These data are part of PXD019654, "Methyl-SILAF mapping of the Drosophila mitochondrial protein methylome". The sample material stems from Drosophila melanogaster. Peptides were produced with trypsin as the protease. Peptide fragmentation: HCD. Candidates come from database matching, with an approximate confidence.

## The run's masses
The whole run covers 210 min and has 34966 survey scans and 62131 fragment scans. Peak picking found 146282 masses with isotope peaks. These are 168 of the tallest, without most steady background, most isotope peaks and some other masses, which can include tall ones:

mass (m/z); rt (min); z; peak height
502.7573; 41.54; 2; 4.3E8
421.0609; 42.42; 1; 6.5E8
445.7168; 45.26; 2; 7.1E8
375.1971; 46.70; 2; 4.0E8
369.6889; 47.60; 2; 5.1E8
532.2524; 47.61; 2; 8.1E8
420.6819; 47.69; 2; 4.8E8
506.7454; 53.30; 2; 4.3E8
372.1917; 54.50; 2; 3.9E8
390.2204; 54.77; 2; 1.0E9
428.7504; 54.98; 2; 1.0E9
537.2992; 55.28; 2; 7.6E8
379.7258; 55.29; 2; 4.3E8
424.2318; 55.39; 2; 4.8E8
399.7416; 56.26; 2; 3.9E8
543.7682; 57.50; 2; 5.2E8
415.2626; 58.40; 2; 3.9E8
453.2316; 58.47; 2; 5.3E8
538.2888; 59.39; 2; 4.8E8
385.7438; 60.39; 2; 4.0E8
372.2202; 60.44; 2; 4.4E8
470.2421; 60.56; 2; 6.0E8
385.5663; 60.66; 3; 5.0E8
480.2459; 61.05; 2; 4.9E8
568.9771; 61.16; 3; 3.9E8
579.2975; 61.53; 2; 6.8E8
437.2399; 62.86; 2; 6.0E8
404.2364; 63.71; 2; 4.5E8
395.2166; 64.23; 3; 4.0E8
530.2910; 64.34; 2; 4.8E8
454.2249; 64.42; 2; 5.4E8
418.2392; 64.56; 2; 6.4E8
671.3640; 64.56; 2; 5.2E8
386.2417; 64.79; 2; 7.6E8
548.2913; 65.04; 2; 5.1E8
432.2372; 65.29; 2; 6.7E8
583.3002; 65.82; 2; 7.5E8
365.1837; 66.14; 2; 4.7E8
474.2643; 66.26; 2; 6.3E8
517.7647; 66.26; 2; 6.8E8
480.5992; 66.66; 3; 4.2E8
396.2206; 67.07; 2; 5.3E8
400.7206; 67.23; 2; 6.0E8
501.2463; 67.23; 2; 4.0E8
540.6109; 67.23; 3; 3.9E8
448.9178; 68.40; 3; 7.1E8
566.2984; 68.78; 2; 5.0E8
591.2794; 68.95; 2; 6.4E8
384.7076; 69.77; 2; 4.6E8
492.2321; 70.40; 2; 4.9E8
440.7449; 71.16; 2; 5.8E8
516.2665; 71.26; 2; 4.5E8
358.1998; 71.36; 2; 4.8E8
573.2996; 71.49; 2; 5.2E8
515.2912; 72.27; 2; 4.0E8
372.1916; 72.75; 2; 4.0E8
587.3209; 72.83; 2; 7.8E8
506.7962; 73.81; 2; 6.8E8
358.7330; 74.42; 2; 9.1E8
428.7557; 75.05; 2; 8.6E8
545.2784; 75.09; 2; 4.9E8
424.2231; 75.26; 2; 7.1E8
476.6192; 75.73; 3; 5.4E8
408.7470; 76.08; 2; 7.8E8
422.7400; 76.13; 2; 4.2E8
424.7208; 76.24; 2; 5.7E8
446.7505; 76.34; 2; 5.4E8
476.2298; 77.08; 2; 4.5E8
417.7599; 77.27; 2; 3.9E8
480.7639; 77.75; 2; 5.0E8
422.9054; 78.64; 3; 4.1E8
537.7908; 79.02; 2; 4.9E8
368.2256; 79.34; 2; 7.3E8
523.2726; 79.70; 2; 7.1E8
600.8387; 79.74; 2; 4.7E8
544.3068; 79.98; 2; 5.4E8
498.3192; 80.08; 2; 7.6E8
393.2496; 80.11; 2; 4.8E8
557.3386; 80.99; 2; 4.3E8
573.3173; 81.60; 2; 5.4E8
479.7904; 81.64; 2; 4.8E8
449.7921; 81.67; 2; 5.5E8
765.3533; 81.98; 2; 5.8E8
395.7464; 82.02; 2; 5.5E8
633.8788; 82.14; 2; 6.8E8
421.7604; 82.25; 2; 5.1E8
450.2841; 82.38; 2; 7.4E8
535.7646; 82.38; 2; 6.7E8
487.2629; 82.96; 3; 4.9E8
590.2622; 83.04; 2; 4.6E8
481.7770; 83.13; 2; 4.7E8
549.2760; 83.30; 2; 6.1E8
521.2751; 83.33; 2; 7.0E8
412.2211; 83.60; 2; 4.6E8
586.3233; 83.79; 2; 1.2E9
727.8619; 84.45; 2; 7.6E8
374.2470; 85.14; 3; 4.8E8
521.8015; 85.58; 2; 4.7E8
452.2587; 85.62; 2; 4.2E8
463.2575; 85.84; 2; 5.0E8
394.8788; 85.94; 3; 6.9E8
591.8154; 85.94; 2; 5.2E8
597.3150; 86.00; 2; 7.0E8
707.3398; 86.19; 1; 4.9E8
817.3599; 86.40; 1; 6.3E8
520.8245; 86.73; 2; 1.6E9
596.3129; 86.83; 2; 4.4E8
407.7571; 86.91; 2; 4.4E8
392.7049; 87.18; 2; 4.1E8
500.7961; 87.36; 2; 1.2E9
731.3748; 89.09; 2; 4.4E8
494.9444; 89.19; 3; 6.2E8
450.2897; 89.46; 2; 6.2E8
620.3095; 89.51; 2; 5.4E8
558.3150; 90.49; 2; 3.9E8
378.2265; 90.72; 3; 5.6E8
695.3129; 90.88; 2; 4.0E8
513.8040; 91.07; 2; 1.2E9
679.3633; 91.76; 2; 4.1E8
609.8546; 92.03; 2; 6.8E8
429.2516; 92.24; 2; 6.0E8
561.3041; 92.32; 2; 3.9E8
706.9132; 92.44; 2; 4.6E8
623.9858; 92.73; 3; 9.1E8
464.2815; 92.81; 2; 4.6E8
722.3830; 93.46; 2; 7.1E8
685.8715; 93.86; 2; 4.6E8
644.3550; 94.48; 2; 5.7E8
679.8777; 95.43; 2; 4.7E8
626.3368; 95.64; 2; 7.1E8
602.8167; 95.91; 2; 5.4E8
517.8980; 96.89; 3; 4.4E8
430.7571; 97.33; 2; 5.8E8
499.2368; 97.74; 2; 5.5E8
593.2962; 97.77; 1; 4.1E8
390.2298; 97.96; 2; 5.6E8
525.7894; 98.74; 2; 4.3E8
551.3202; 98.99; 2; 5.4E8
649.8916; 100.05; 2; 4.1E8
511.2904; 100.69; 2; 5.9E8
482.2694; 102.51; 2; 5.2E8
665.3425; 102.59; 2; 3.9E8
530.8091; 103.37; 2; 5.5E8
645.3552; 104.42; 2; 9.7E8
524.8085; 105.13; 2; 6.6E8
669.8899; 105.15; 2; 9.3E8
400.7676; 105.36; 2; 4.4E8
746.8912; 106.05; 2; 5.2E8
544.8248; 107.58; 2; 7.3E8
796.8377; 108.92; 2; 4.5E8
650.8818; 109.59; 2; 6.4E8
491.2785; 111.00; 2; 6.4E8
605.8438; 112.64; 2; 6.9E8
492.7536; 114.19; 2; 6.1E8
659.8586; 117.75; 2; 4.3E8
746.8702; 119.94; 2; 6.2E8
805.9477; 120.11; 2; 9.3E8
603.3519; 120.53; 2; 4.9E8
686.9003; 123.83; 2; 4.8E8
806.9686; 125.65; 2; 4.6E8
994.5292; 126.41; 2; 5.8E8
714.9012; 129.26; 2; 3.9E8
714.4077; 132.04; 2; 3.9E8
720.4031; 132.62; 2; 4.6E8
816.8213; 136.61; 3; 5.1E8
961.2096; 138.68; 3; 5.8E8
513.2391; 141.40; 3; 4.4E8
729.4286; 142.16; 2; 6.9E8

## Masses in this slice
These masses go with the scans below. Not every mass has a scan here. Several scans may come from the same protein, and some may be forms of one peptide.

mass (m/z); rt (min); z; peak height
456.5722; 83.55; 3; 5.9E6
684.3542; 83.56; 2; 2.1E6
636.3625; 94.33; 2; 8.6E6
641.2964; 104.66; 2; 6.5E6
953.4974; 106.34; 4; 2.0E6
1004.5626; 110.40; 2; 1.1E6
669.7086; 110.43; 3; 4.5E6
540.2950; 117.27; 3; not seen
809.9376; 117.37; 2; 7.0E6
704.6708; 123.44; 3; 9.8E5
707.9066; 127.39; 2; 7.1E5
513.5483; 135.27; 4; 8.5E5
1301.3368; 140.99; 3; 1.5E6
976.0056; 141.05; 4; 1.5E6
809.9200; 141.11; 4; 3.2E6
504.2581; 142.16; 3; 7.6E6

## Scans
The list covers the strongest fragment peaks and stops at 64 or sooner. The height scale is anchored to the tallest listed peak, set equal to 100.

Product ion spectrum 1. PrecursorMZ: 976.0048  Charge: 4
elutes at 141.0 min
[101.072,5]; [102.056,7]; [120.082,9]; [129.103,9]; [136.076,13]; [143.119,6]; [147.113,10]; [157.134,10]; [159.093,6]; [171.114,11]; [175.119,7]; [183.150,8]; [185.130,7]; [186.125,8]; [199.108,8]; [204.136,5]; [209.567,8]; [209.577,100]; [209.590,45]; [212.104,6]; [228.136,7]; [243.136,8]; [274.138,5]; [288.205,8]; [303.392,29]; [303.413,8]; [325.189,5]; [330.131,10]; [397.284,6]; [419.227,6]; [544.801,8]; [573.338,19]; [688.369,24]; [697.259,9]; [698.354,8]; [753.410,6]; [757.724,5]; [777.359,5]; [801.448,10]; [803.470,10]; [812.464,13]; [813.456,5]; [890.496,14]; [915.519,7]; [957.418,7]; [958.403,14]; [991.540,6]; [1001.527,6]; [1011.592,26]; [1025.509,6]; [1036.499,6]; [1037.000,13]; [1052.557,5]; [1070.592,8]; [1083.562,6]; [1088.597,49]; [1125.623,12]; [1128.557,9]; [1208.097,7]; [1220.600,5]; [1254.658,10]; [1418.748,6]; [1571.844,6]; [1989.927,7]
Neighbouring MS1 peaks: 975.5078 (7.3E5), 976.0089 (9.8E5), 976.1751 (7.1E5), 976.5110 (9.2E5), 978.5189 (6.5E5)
Interpretation: ALPNSQVDFSNILHGEQYLEIVDDLPTSGTLLTNGK isolated at M+2, 85%
From: Peroxisomal multifunctional enzyme type 2 (Mfe2, Q9VXJ0)
What each peak is:
* 1088.597 = y11
* 890.496 = y9
* 136.076 = imm. Y
* 147.113 = y1
* 330.131 = VDD internal
* 803.470 = y8
* 157.134 = a2
* 120.082 = imm. F
* 129.103 = y1-18
* 1128.557 = b20(2+)
* 186.125 = y2-18
* 1070.592 = y11-18
* 544.801 = y11(2+)
* 102.056 = imm. E
* 185.130 = b2
* 991.540 = y10
* 419.227 = y4
* 325.189 = LPN internal
* 204.136 = y2
* 101.072 = imm. Q

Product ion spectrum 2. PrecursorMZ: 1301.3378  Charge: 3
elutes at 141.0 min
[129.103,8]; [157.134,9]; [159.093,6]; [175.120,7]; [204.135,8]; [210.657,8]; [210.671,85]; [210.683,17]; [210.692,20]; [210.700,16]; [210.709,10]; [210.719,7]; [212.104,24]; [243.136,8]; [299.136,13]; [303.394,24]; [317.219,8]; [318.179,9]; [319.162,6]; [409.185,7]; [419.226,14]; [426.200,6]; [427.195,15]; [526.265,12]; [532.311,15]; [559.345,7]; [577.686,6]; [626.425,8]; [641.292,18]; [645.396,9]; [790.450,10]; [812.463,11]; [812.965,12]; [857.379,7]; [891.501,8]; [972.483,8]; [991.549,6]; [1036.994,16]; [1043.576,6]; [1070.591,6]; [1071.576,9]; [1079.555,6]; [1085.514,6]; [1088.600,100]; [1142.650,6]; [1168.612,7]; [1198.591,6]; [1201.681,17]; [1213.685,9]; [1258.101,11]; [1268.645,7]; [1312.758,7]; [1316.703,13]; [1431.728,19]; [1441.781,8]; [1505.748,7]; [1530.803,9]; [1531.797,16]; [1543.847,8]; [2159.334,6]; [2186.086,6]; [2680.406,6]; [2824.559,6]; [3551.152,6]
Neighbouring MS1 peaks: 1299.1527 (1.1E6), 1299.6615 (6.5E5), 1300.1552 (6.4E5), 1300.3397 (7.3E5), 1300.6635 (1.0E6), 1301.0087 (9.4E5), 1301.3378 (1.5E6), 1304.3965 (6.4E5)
Interpretation: ALPNSQVDFSNILHGEQYLEIVDDLPTSGTLLTNGK isolated at M+3, 80%; else ALPNSQVDFSN(+0.98)ILHGEQYLEIVDDLPTSGTLLTNGK isolated at M+2, 5%
A deamidated peptide is hard to tell from a heavier isotope of the unmodified one.
From: Peroxisomal multifunctional enzyme type 2 (Mfe2, Q9VXJ0)
What each peak is (first sequence):
* 1088.600 = y11
* 1431.728 = y14
* 641.292 = PNSQVD internal
* 1201.681 = y12
* 1531.797 = y15 13C
* 427.195 = PNSQ internal
* 532.311 = y5
* 419.226 = y4
* 1316.703 = y13
* 299.136 = PNS internal
* 526.265 = PNSQV internal
* 157.134 = a2
* 318.179 = y3
* 645.396 = y6
* 1071.576 = y11-17
* 1530.803 = y15
* 204.135 = y2
* 972.483 = b9
* 129.103 = y1-18
* 1268.645 = b12-18
* 991.549 = y10
* 1070.591 = y11-18

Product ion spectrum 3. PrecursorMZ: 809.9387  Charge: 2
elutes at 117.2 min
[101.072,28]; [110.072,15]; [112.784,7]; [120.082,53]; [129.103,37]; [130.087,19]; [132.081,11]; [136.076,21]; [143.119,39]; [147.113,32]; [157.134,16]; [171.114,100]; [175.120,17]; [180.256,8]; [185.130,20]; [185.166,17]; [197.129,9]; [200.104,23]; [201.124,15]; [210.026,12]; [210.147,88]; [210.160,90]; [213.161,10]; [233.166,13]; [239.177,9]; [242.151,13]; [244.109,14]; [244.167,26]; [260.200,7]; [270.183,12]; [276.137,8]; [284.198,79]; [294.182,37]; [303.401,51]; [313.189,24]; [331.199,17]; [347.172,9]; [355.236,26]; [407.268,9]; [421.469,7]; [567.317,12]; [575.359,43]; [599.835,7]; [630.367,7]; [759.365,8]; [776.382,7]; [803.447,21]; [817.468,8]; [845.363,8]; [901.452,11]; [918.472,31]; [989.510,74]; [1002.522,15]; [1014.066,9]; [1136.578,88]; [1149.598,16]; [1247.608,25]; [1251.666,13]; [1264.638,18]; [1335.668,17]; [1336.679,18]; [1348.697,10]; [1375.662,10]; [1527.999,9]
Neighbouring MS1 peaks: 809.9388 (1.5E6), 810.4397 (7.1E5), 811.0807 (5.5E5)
Interpretation: AVLAQFADNNPALFK, 99%
From: Peroxisomal multifunctional enzyme type 2 (Mfe2, Q9VXJ0)
What each peak is:
* 171.114 = b2
* 1136.578 = y10
* 284.198 = b3
* 989.510 = y9
* 120.082 = imm. F
* 575.359 = y5
* 143.119 = a2
* 129.103 = y1-18
* 294.182 = y2
* 147.113 = y1
* 918.472 = y8
* 101.072 = imm. Q
* 355.236 = b4
* 1247.608 = y11-17
* 313.189 = LAQ internal
* 200.104 = AQ internal
* 803.447 = y7
* 185.130 = LA internal
* 130.087 = y1-17
* 1264.638 = y11
* 1336.679 = y12 13C
* 1335.668 = y12
* 185.166 = VL-28 internal
* 157.134 = LA-28 internal
* 901.452 = y8-17
* 213.161 = VL internal
* 407.268 = y3
* 347.172 = AQF internal
* 276.137 = QF internal
* 630.367 = b6

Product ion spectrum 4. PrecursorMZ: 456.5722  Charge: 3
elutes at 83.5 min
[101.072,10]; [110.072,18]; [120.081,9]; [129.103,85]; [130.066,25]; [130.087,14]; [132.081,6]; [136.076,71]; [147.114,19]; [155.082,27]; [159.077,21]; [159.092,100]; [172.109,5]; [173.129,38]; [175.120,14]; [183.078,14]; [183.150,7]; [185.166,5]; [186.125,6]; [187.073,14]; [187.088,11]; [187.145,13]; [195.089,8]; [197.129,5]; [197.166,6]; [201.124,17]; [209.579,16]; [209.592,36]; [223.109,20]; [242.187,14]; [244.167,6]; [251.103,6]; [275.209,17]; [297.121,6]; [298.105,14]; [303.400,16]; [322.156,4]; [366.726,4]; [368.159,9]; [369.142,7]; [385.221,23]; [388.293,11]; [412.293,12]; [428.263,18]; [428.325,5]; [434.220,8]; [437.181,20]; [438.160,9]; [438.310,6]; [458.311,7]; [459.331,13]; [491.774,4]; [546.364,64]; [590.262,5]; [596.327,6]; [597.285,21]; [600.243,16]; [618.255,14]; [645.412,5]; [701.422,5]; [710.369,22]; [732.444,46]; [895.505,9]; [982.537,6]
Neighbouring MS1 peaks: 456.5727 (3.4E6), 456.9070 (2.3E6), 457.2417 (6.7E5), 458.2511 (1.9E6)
Interpretation: QADASYWSALKK, 99%
From: GH19557p (Dmel\CG42371, B7YZZ0)
What each peak is:
* 159.092 = imm. W
* 129.103 = y1-18
* 136.076 = imm. Y
* 546.364 = y5
* 732.444 = y6
* 159.077 = AS internal
* 223.109 = SY-28 internal
* 437.181 = SYW internal
* 147.114 = y1
* 275.209 = y2
* 183.078 = b2-17
* 242.187 = LK internal
* 298.105 = b3-17
* 130.087 = y1-17
* 618.255 = b6-18
* 187.073 = AD internal
* 459.331 = y4
* 388.293 = y3
* 101.072 = a1
* 368.159 = b4-18
* 895.505 = y7
* 369.142 = b4-17
* 297.121 = b3-18
* 982.537 = y8
* 251.103 = SY internal
* 172.109 = a2
* 491.774 = y8(2+)
* 366.726 = y6(2+)

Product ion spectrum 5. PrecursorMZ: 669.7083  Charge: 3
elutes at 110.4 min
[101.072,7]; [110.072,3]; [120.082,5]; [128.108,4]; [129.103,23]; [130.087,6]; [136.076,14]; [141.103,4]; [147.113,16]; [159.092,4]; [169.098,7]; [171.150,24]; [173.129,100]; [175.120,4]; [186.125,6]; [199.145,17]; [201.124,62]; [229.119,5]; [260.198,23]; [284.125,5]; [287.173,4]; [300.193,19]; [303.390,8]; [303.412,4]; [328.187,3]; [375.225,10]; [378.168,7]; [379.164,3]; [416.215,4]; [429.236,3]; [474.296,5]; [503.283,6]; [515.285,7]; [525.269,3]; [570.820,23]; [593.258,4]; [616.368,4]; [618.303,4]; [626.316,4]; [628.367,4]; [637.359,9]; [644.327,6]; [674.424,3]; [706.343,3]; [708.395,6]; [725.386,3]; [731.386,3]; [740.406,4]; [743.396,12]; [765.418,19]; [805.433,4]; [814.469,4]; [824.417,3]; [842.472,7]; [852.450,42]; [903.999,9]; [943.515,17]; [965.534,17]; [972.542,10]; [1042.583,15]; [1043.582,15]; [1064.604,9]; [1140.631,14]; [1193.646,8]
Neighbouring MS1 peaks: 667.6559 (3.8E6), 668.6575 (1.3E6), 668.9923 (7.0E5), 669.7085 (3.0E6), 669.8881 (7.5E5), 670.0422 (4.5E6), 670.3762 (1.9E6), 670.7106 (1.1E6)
Interpretation: TVVVETGKEVISGAYVDLK, 99%
From: Peroxisomal multifunctional enzyme type 2 (Mfe2, Q9VXJ0)
What each peak is:
* 173.129 = a2
* 201.124 = b2
* 852.450 = y8
* 129.103 = y1-18
* 260.198 = y2
* 300.193 = b3
* 765.418 = y7
* 965.534 = y9
* 943.515 = b9
* 147.113 = y1
* 1042.583 = b10
* 136.076 = imm. Y
* 375.225 = y3
* 1064.604 = y10
* 637.359 = y5
* 903.999 = y17(2+)
* 1193.646 = y11
* 378.168 = YVD internal
* 186.125 = GK internal
* 130.087 = y1-17
* 708.395 = y6
* 474.296 = y4
* 229.119 = VE internal
* 740.406 = y14(2+)
* 416.215 = ETGK internal
* 287.173 = TGK internal
* 814.469 = b8
* 328.187 = VVE internal
* 379.164 = SGAY internal
* 429.236 = VVET internal
Probably mixed in: VVPADQLLGEAVK (2+, m/z 669.89): b2 199.145, y5 503.283, y6 616.368, y9 972.542, y10 1043.582, y11 1140.631

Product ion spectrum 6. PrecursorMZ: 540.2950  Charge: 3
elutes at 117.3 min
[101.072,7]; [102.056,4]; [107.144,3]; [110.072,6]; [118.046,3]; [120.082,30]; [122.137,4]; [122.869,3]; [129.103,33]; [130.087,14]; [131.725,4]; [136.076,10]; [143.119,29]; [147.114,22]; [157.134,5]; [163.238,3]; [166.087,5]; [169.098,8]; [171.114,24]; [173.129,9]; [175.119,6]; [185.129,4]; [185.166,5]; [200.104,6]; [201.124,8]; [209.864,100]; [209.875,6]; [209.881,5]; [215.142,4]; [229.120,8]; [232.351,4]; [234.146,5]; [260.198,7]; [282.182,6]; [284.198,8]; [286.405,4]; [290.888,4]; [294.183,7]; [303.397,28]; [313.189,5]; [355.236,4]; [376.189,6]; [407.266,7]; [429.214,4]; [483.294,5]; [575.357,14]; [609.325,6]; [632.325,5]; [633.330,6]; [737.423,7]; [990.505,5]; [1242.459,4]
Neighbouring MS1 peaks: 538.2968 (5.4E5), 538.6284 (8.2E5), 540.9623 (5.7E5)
The same neutral mass as scan 3, in a different charge state and at about the same time. Recurring here: scan 3's b2, b3, b4, y1, y2, y3 and y5.
Interpretation: AVLAQFADNNPALFK, 99%
From: Peroxisomal multifunctional enzyme type 2 (Mfe2, Q9VXJ0)
What each peak is:
* 129.103 = y1-18
* 120.082 = imm. F
* 143.119 = a2
* 171.114 = b2
* 147.114 = y1
* 130.087 = y1-17
* 575.357 = y5
* 284.198 = b3
* 294.183 = y2
* 407.266 = y3
* 101.072 = imm. Q
* 282.182 = PAL internal
* 313.189 = LAQ internal
* 483.294 = b5
* 355.236 = b4

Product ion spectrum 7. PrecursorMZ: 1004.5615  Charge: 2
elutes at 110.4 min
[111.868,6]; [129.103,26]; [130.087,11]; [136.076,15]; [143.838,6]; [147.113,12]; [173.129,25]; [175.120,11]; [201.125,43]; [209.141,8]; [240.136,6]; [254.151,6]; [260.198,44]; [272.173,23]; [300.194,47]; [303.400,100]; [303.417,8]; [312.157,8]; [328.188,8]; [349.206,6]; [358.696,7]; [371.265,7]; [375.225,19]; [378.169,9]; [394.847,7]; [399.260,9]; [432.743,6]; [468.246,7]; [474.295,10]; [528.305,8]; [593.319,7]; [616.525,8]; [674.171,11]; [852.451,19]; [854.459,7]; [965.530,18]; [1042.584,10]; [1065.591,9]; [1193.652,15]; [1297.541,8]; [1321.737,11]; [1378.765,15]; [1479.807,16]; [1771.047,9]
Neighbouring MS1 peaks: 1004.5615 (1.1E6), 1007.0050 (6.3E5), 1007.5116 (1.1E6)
Interpretation: TVVVETGKEVISGAYVDLK isolated at M+1, 99%
From: Peroxisomal multifunctional enzyme type 2 (Mfe2, Q9VXJ0)
What each peak is:
* 300.194 = b3
* 260.198 = y2
* 201.125 = b2
* 129.103 = y1-18
* 173.129 = a2
* 852.451 = y8
* 375.225 = y3
* 965.530 = y9
* 1479.807 = y14
* 1378.765 = y13
* 136.076 = imm. Y
* 1193.652 = y11
* 147.113 = y1
* 1321.737 = y12
* 130.087 = y1-17
* 474.295 = y4
* 1042.584 = b10
* 399.260 = b4
* 378.169 = YVD internal
* 328.188 = VVE internal
* 528.305 = b5
* 854.459 = y16(2+)
* 371.265 = a4

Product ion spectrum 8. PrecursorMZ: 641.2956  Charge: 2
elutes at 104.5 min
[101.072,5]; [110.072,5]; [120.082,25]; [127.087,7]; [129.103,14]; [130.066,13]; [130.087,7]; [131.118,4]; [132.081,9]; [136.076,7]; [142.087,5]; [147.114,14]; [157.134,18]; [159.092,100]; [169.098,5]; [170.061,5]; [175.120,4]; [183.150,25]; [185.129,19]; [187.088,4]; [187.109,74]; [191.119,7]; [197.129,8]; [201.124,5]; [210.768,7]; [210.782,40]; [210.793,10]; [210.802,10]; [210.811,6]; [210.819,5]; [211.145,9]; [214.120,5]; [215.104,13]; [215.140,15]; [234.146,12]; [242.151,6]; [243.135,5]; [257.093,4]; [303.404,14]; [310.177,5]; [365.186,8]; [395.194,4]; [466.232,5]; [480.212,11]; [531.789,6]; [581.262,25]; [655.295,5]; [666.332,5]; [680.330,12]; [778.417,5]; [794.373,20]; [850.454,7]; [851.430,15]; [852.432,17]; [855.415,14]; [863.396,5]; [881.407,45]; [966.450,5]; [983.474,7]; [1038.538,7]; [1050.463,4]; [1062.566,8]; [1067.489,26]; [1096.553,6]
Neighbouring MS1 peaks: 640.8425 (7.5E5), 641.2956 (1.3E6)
Interpretation: DVWSNVTDMSK, 99%
From: Peroxisomal multifunctional enzyme type 2 (Mfe2, Q9VXJ0)
What each peak is:
* 159.092 = imm. W
* 187.109 = a2
* 881.407 = y8
* 1067.489 = y9
* 581.262 = y5
* 794.373 = y7
* 147.114 = y1
* 129.103 = y1-18
* 215.104 = b2
* 680.330 = y6
* 234.146 = y2
* 480.212 = y4
* 365.186 = y3
* 130.087 = y1-17
* 214.120 = NV internal
* 863.396 = y8-18
* 201.124 = VT internal
* 1050.463 = y9-17
Probably mixed in: ALLQSLSEEYK (2+, m/z 640.84): b2 185.129, y2 310.177, y5 655.295, y7 855.415, y8 983.474, y9 1096.553

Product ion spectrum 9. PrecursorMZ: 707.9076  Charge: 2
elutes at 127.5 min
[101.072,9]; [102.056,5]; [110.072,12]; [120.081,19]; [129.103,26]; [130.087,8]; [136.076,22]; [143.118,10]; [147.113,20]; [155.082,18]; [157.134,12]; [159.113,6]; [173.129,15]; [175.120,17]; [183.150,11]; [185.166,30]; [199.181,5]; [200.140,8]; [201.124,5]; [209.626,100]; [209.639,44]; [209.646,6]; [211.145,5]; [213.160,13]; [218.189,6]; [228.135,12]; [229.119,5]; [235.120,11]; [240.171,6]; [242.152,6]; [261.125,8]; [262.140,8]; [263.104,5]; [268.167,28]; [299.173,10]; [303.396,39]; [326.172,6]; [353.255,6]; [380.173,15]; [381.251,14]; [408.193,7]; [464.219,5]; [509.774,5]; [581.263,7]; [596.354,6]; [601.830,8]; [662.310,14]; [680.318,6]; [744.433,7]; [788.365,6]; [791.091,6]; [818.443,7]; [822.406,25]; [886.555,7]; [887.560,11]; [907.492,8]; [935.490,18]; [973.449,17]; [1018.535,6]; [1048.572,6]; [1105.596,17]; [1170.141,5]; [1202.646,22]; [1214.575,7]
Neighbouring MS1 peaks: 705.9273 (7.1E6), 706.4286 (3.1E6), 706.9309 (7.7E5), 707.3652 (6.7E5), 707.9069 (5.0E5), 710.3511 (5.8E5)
Interpretation: VLPGLLLQMSTDK, 99%
From: Peroxisomal multifunctional enzyme type 2 (Mfe2, Q9VXJ0)
What each peak is:
* 185.166 = a2
* 268.167 = LPG internal
* 129.103 = y1-18
* 822.406 = y7
* 1202.646 = y11
* 147.113 = y1
* 935.490 = y8
* 1105.596 = y10
* 381.251 = LPGL internal
* 213.160 = b2
* 101.072 = imm. Q
* 130.087 = y1-17
* 262.140 = y2
* 601.830 = y11(2+)
* 581.263 = y5
* 1048.572 = y9

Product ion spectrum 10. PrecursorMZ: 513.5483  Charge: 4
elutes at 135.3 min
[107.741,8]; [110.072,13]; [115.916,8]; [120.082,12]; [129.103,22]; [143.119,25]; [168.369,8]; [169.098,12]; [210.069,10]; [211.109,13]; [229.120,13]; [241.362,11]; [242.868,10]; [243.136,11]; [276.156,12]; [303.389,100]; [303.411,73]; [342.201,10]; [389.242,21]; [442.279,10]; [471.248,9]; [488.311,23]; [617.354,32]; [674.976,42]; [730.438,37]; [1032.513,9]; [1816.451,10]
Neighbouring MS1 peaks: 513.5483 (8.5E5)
Interpretation: AKHLGAIAEASGTLLEVLEK isolated at M+1, 90%
From: Peroxisomal multifunctional enzyme type 2 (Mfe2, Q9VXJ0)
What each peak is:
* 730.438 = y6
* 617.354 = y5
* 488.311 = y4
* 129.103 = y1-18
* 389.242 = y3
* 110.072 = imm. H
* 276.156 = y2
* 342.201 = LEV internal
* 471.248 = EVLE internal

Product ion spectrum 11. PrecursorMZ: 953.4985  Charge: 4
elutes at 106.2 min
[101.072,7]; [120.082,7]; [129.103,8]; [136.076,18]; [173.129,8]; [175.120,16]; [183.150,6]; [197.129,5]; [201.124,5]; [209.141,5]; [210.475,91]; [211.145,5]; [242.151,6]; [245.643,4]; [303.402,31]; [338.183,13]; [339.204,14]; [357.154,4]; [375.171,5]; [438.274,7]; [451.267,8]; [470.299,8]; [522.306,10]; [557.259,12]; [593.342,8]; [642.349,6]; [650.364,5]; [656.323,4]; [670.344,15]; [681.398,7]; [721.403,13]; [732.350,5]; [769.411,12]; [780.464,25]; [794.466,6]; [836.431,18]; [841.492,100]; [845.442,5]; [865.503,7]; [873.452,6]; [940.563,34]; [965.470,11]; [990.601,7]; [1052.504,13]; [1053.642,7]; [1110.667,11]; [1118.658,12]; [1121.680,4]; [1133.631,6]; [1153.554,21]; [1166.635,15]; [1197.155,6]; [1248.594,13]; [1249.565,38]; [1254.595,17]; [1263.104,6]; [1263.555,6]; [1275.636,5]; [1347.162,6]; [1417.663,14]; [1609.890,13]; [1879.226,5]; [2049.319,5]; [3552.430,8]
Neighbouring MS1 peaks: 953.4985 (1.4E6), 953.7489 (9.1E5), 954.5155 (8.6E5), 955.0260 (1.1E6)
Interpretation: KDPIAGVVPLQPAPNRQPDATVQYTTSEDQAALYR isolated at M+1, 60%; else KDPIAGVVPLQPAPN(+0.98)RQPDATVQYTTSEDQAALYR, 20%; else KDPIAGVVPLQPAPNRQ(+0.98)PDATVQYTTSEDQAALYR, 5%
A deamidated peptide is hard to tell from a heavier isotope of the unmodified one.
From: Peroxisomal multifunctional enzyme type 2 (Mfe2, Q9VXJ0)
What each peak is (first sequence):
* 780.464 = b8
* 1153.554 = y10
* 136.076 = imm. Y
* 836.431 = y7
* 1254.595 = y11
* 175.120 = y1
* 339.204 = PLQ internal
* 1417.663 = y12
* 1052.504 = y9
* 338.183 = y2
* 721.403 = y6
* 1118.658 = b11
* 965.470 = y8
* 522.306 = y4
* 451.267 = y3
* 593.342 = y5
* 681.398 = b7
* 101.072 = imm. Q
* 438.274 = VPLQ internal
* 990.601 = b10
* 1197.155 = b23(2+)
* 242.151 = IAG internal

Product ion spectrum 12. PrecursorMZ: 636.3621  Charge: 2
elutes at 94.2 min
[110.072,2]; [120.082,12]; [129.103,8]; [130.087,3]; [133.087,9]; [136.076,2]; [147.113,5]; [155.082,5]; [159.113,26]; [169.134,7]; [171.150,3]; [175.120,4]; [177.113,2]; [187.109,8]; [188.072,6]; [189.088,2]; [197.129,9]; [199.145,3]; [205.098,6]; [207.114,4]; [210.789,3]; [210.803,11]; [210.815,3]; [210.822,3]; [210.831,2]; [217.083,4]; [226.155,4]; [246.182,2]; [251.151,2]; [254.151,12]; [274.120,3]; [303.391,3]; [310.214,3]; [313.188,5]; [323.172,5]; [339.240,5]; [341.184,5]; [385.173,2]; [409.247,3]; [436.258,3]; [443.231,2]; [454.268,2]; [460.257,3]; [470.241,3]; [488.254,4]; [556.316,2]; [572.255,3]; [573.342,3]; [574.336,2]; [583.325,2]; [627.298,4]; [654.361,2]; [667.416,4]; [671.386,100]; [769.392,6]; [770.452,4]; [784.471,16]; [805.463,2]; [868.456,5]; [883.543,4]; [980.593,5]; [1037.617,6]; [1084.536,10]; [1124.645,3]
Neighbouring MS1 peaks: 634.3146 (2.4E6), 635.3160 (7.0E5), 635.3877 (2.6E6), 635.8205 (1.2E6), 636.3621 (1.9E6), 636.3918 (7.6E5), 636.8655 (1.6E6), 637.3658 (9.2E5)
Interpretation: FSGPVIPGQTLR, 99%
From: Peroxisomal multifunctional enzyme type 2 (Mfe2, Q9VXJ0)
What each peak is:
* 671.386 = y6
* 784.471 = y7
* 120.082 = imm. F
* 254.151 = GPV internal
* 197.129 = PV internal
* 169.134 = PV-28 internal
* 1037.617 = y10
* 341.184 = SGPV internal
* 155.082 = GP internal
* 980.593 = y9
* 488.254 = b5
* 175.120 = y1
* 883.543 = y8
* 207.114 = a2
* 310.214 = PVI internal
* 1124.645 = y11
* 460.257 = a5
* 274.120 = b3-18
* 470.241 = b5-18
* 654.361 = y6-17
* 574.336 = y5
* 556.316 = y5-18
* 583.325 = b6-18
Probably mixed in: SVSEVSSWYVK (2+, m/z 635.82): y1 147.113, b2 187.109, y2 246.182, y3 409.247, y6 769.392, y7 868.456, y9 1084.536

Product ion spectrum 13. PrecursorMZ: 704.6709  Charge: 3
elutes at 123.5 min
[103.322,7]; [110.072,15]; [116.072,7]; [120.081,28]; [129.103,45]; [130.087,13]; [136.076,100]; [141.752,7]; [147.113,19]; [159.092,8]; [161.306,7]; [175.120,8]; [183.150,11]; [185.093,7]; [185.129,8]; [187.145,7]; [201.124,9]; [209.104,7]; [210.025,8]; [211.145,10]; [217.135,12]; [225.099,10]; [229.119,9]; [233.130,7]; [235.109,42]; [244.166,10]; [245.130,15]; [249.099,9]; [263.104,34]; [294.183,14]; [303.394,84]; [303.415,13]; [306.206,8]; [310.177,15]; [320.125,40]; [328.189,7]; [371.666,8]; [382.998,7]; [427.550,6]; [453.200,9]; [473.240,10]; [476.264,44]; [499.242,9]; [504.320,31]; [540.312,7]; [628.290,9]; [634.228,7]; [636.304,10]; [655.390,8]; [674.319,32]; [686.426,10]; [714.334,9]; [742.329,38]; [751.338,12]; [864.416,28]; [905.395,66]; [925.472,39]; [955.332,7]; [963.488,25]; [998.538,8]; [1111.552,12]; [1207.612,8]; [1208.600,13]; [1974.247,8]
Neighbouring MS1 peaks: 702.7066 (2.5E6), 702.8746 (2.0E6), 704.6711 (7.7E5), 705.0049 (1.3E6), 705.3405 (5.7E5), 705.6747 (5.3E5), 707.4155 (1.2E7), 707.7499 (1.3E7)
Interpretation: (-17.03)-QHIHENYPFVLDYYYK, 99%
From: GH19557p (Dmel\CG42371, B7YZZ0)
What each peak is:
* 136.076 = imm. Y
* 905.395 = b7
* 129.103 = y1-18
* 742.329 = b6
* 120.081 = imm. F
* 864.416 = y6
* 963.488 = y7
* 147.113 = y1
* 110.072 = imm. H
* 310.177 = y2
* 130.087 = y1-17
* 751.338 = y5
* 636.304 = y4
* 473.240 = y3
* 628.290 = b5
* 249.099 = b2
* 499.242 = b4
* 714.334 = a6
* 453.200 = b7(2+)
* 1207.612 = y9
* 371.666 = b6(2+)
* 328.189 = VLD internal

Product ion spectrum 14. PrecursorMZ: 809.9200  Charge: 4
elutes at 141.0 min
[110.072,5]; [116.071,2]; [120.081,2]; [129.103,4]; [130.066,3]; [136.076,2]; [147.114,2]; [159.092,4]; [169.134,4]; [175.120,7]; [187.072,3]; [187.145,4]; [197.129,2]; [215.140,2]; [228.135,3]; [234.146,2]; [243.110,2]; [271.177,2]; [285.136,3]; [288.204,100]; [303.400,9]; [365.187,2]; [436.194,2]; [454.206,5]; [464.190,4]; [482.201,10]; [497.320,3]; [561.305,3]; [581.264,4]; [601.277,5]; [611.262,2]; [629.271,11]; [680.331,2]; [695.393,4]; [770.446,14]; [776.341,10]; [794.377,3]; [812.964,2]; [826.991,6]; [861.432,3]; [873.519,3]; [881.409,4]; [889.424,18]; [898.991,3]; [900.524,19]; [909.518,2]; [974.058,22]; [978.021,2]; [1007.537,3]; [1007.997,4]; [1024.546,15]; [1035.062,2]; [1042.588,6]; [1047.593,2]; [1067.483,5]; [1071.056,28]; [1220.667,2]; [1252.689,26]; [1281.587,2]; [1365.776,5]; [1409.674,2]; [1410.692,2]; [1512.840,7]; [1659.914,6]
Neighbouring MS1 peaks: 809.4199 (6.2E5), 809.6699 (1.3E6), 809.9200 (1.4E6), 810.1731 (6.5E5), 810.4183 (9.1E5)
Interpretation: GAVLRPSLDDPVTIEYVKDVWSNVTDMSK isolated at M+2, 99%
From: Peroxisomal multifunctional enzyme type 2 (Mfe2, Q9VXJ0)
What each peak is:
* 1024.546 = b10
* 1067.483 = y9
* 881.409 = y8
* 581.264 = y5
* 1007.997 = y17(2+)
* 159.092 = imm. W
* 129.103 = y1-18
* 497.320 = b5
* 561.305 = b11(2+)
* 794.377 = y7
* 228.135 = b3
* 365.187 = y3
* 136.076 = imm. Y
* 909.518 = b9
* 1220.667 = b12
* 1281.587 = y11
* 234.146 = y2
* 1035.062 = b19(2+)
* 1409.674 = y12
* 680.331 = y6
* 147.114 = y1

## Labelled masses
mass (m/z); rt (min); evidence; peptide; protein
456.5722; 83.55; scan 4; QADASYWSALKK; GH19557p (B7YZZ0)
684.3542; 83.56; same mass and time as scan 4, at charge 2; QADASYWSALKK; GH19557p (B7YZZ0)
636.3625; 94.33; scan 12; FSGPVIPGQTLR; Mfe2
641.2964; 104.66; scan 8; DVWSNVTDMSK; Mfe2
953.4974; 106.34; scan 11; KDPIAGVVPLQPAPNRQPDATVQYTTSEDQAALYR isolated at M+1 (uncertain); Mfe2
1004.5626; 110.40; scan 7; TVVVETGKEVISGAYVDLK isolated at M+1; Mfe2
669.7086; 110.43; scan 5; TVVVETGKEVISGAYVDLK; Mfe2
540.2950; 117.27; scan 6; AVLAQFADNNPALFK; Mfe2
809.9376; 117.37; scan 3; AVLAQFADNNPALFK; Mfe2
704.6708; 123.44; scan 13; (-17.03)-QHIHENYPFVLDYYYK; GH19557p (B7YZZ0)
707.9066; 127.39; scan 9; VLPGLLLQMSTDK; Mfe2
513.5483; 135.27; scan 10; AKHLGAIAEASGTLLEVLEK isolated at M+1; Mfe2
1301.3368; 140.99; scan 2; ALPNSQVDFSNILHGEQYLEIVDDLPTSGTLLTNGK isolated at M+3 (uncertain); Mfe2
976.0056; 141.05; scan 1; ALPNSQVDFSNILHGEQYLEIVDDLPTSGTLLTNGK isolated at M+2; Mfe2
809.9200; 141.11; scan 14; GAVLRPSLDDPVTIEYVKDVWSNVTDMSK isolated at M+2; Mfe2
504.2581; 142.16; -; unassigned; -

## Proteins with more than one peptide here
- Scans 1, 2, 3, 5, 6, 7, 8, 9, 10, 11, 12 and 14: 9 peptides of Peroxisomal multifunctional enzyme type 2 (Mfe2, Q9VXJ0). These scans cover residues 257-305, 360-372, 377-412, 458-492, 529-543, 549-560 and 574-592 of its 598 residues.
- Scans 4 and 13: 2 peptides of GH19557p (Dmel\CG42371, B7YZZ0). These scans cover residues 47-62 and 74-85 of its 87 residues.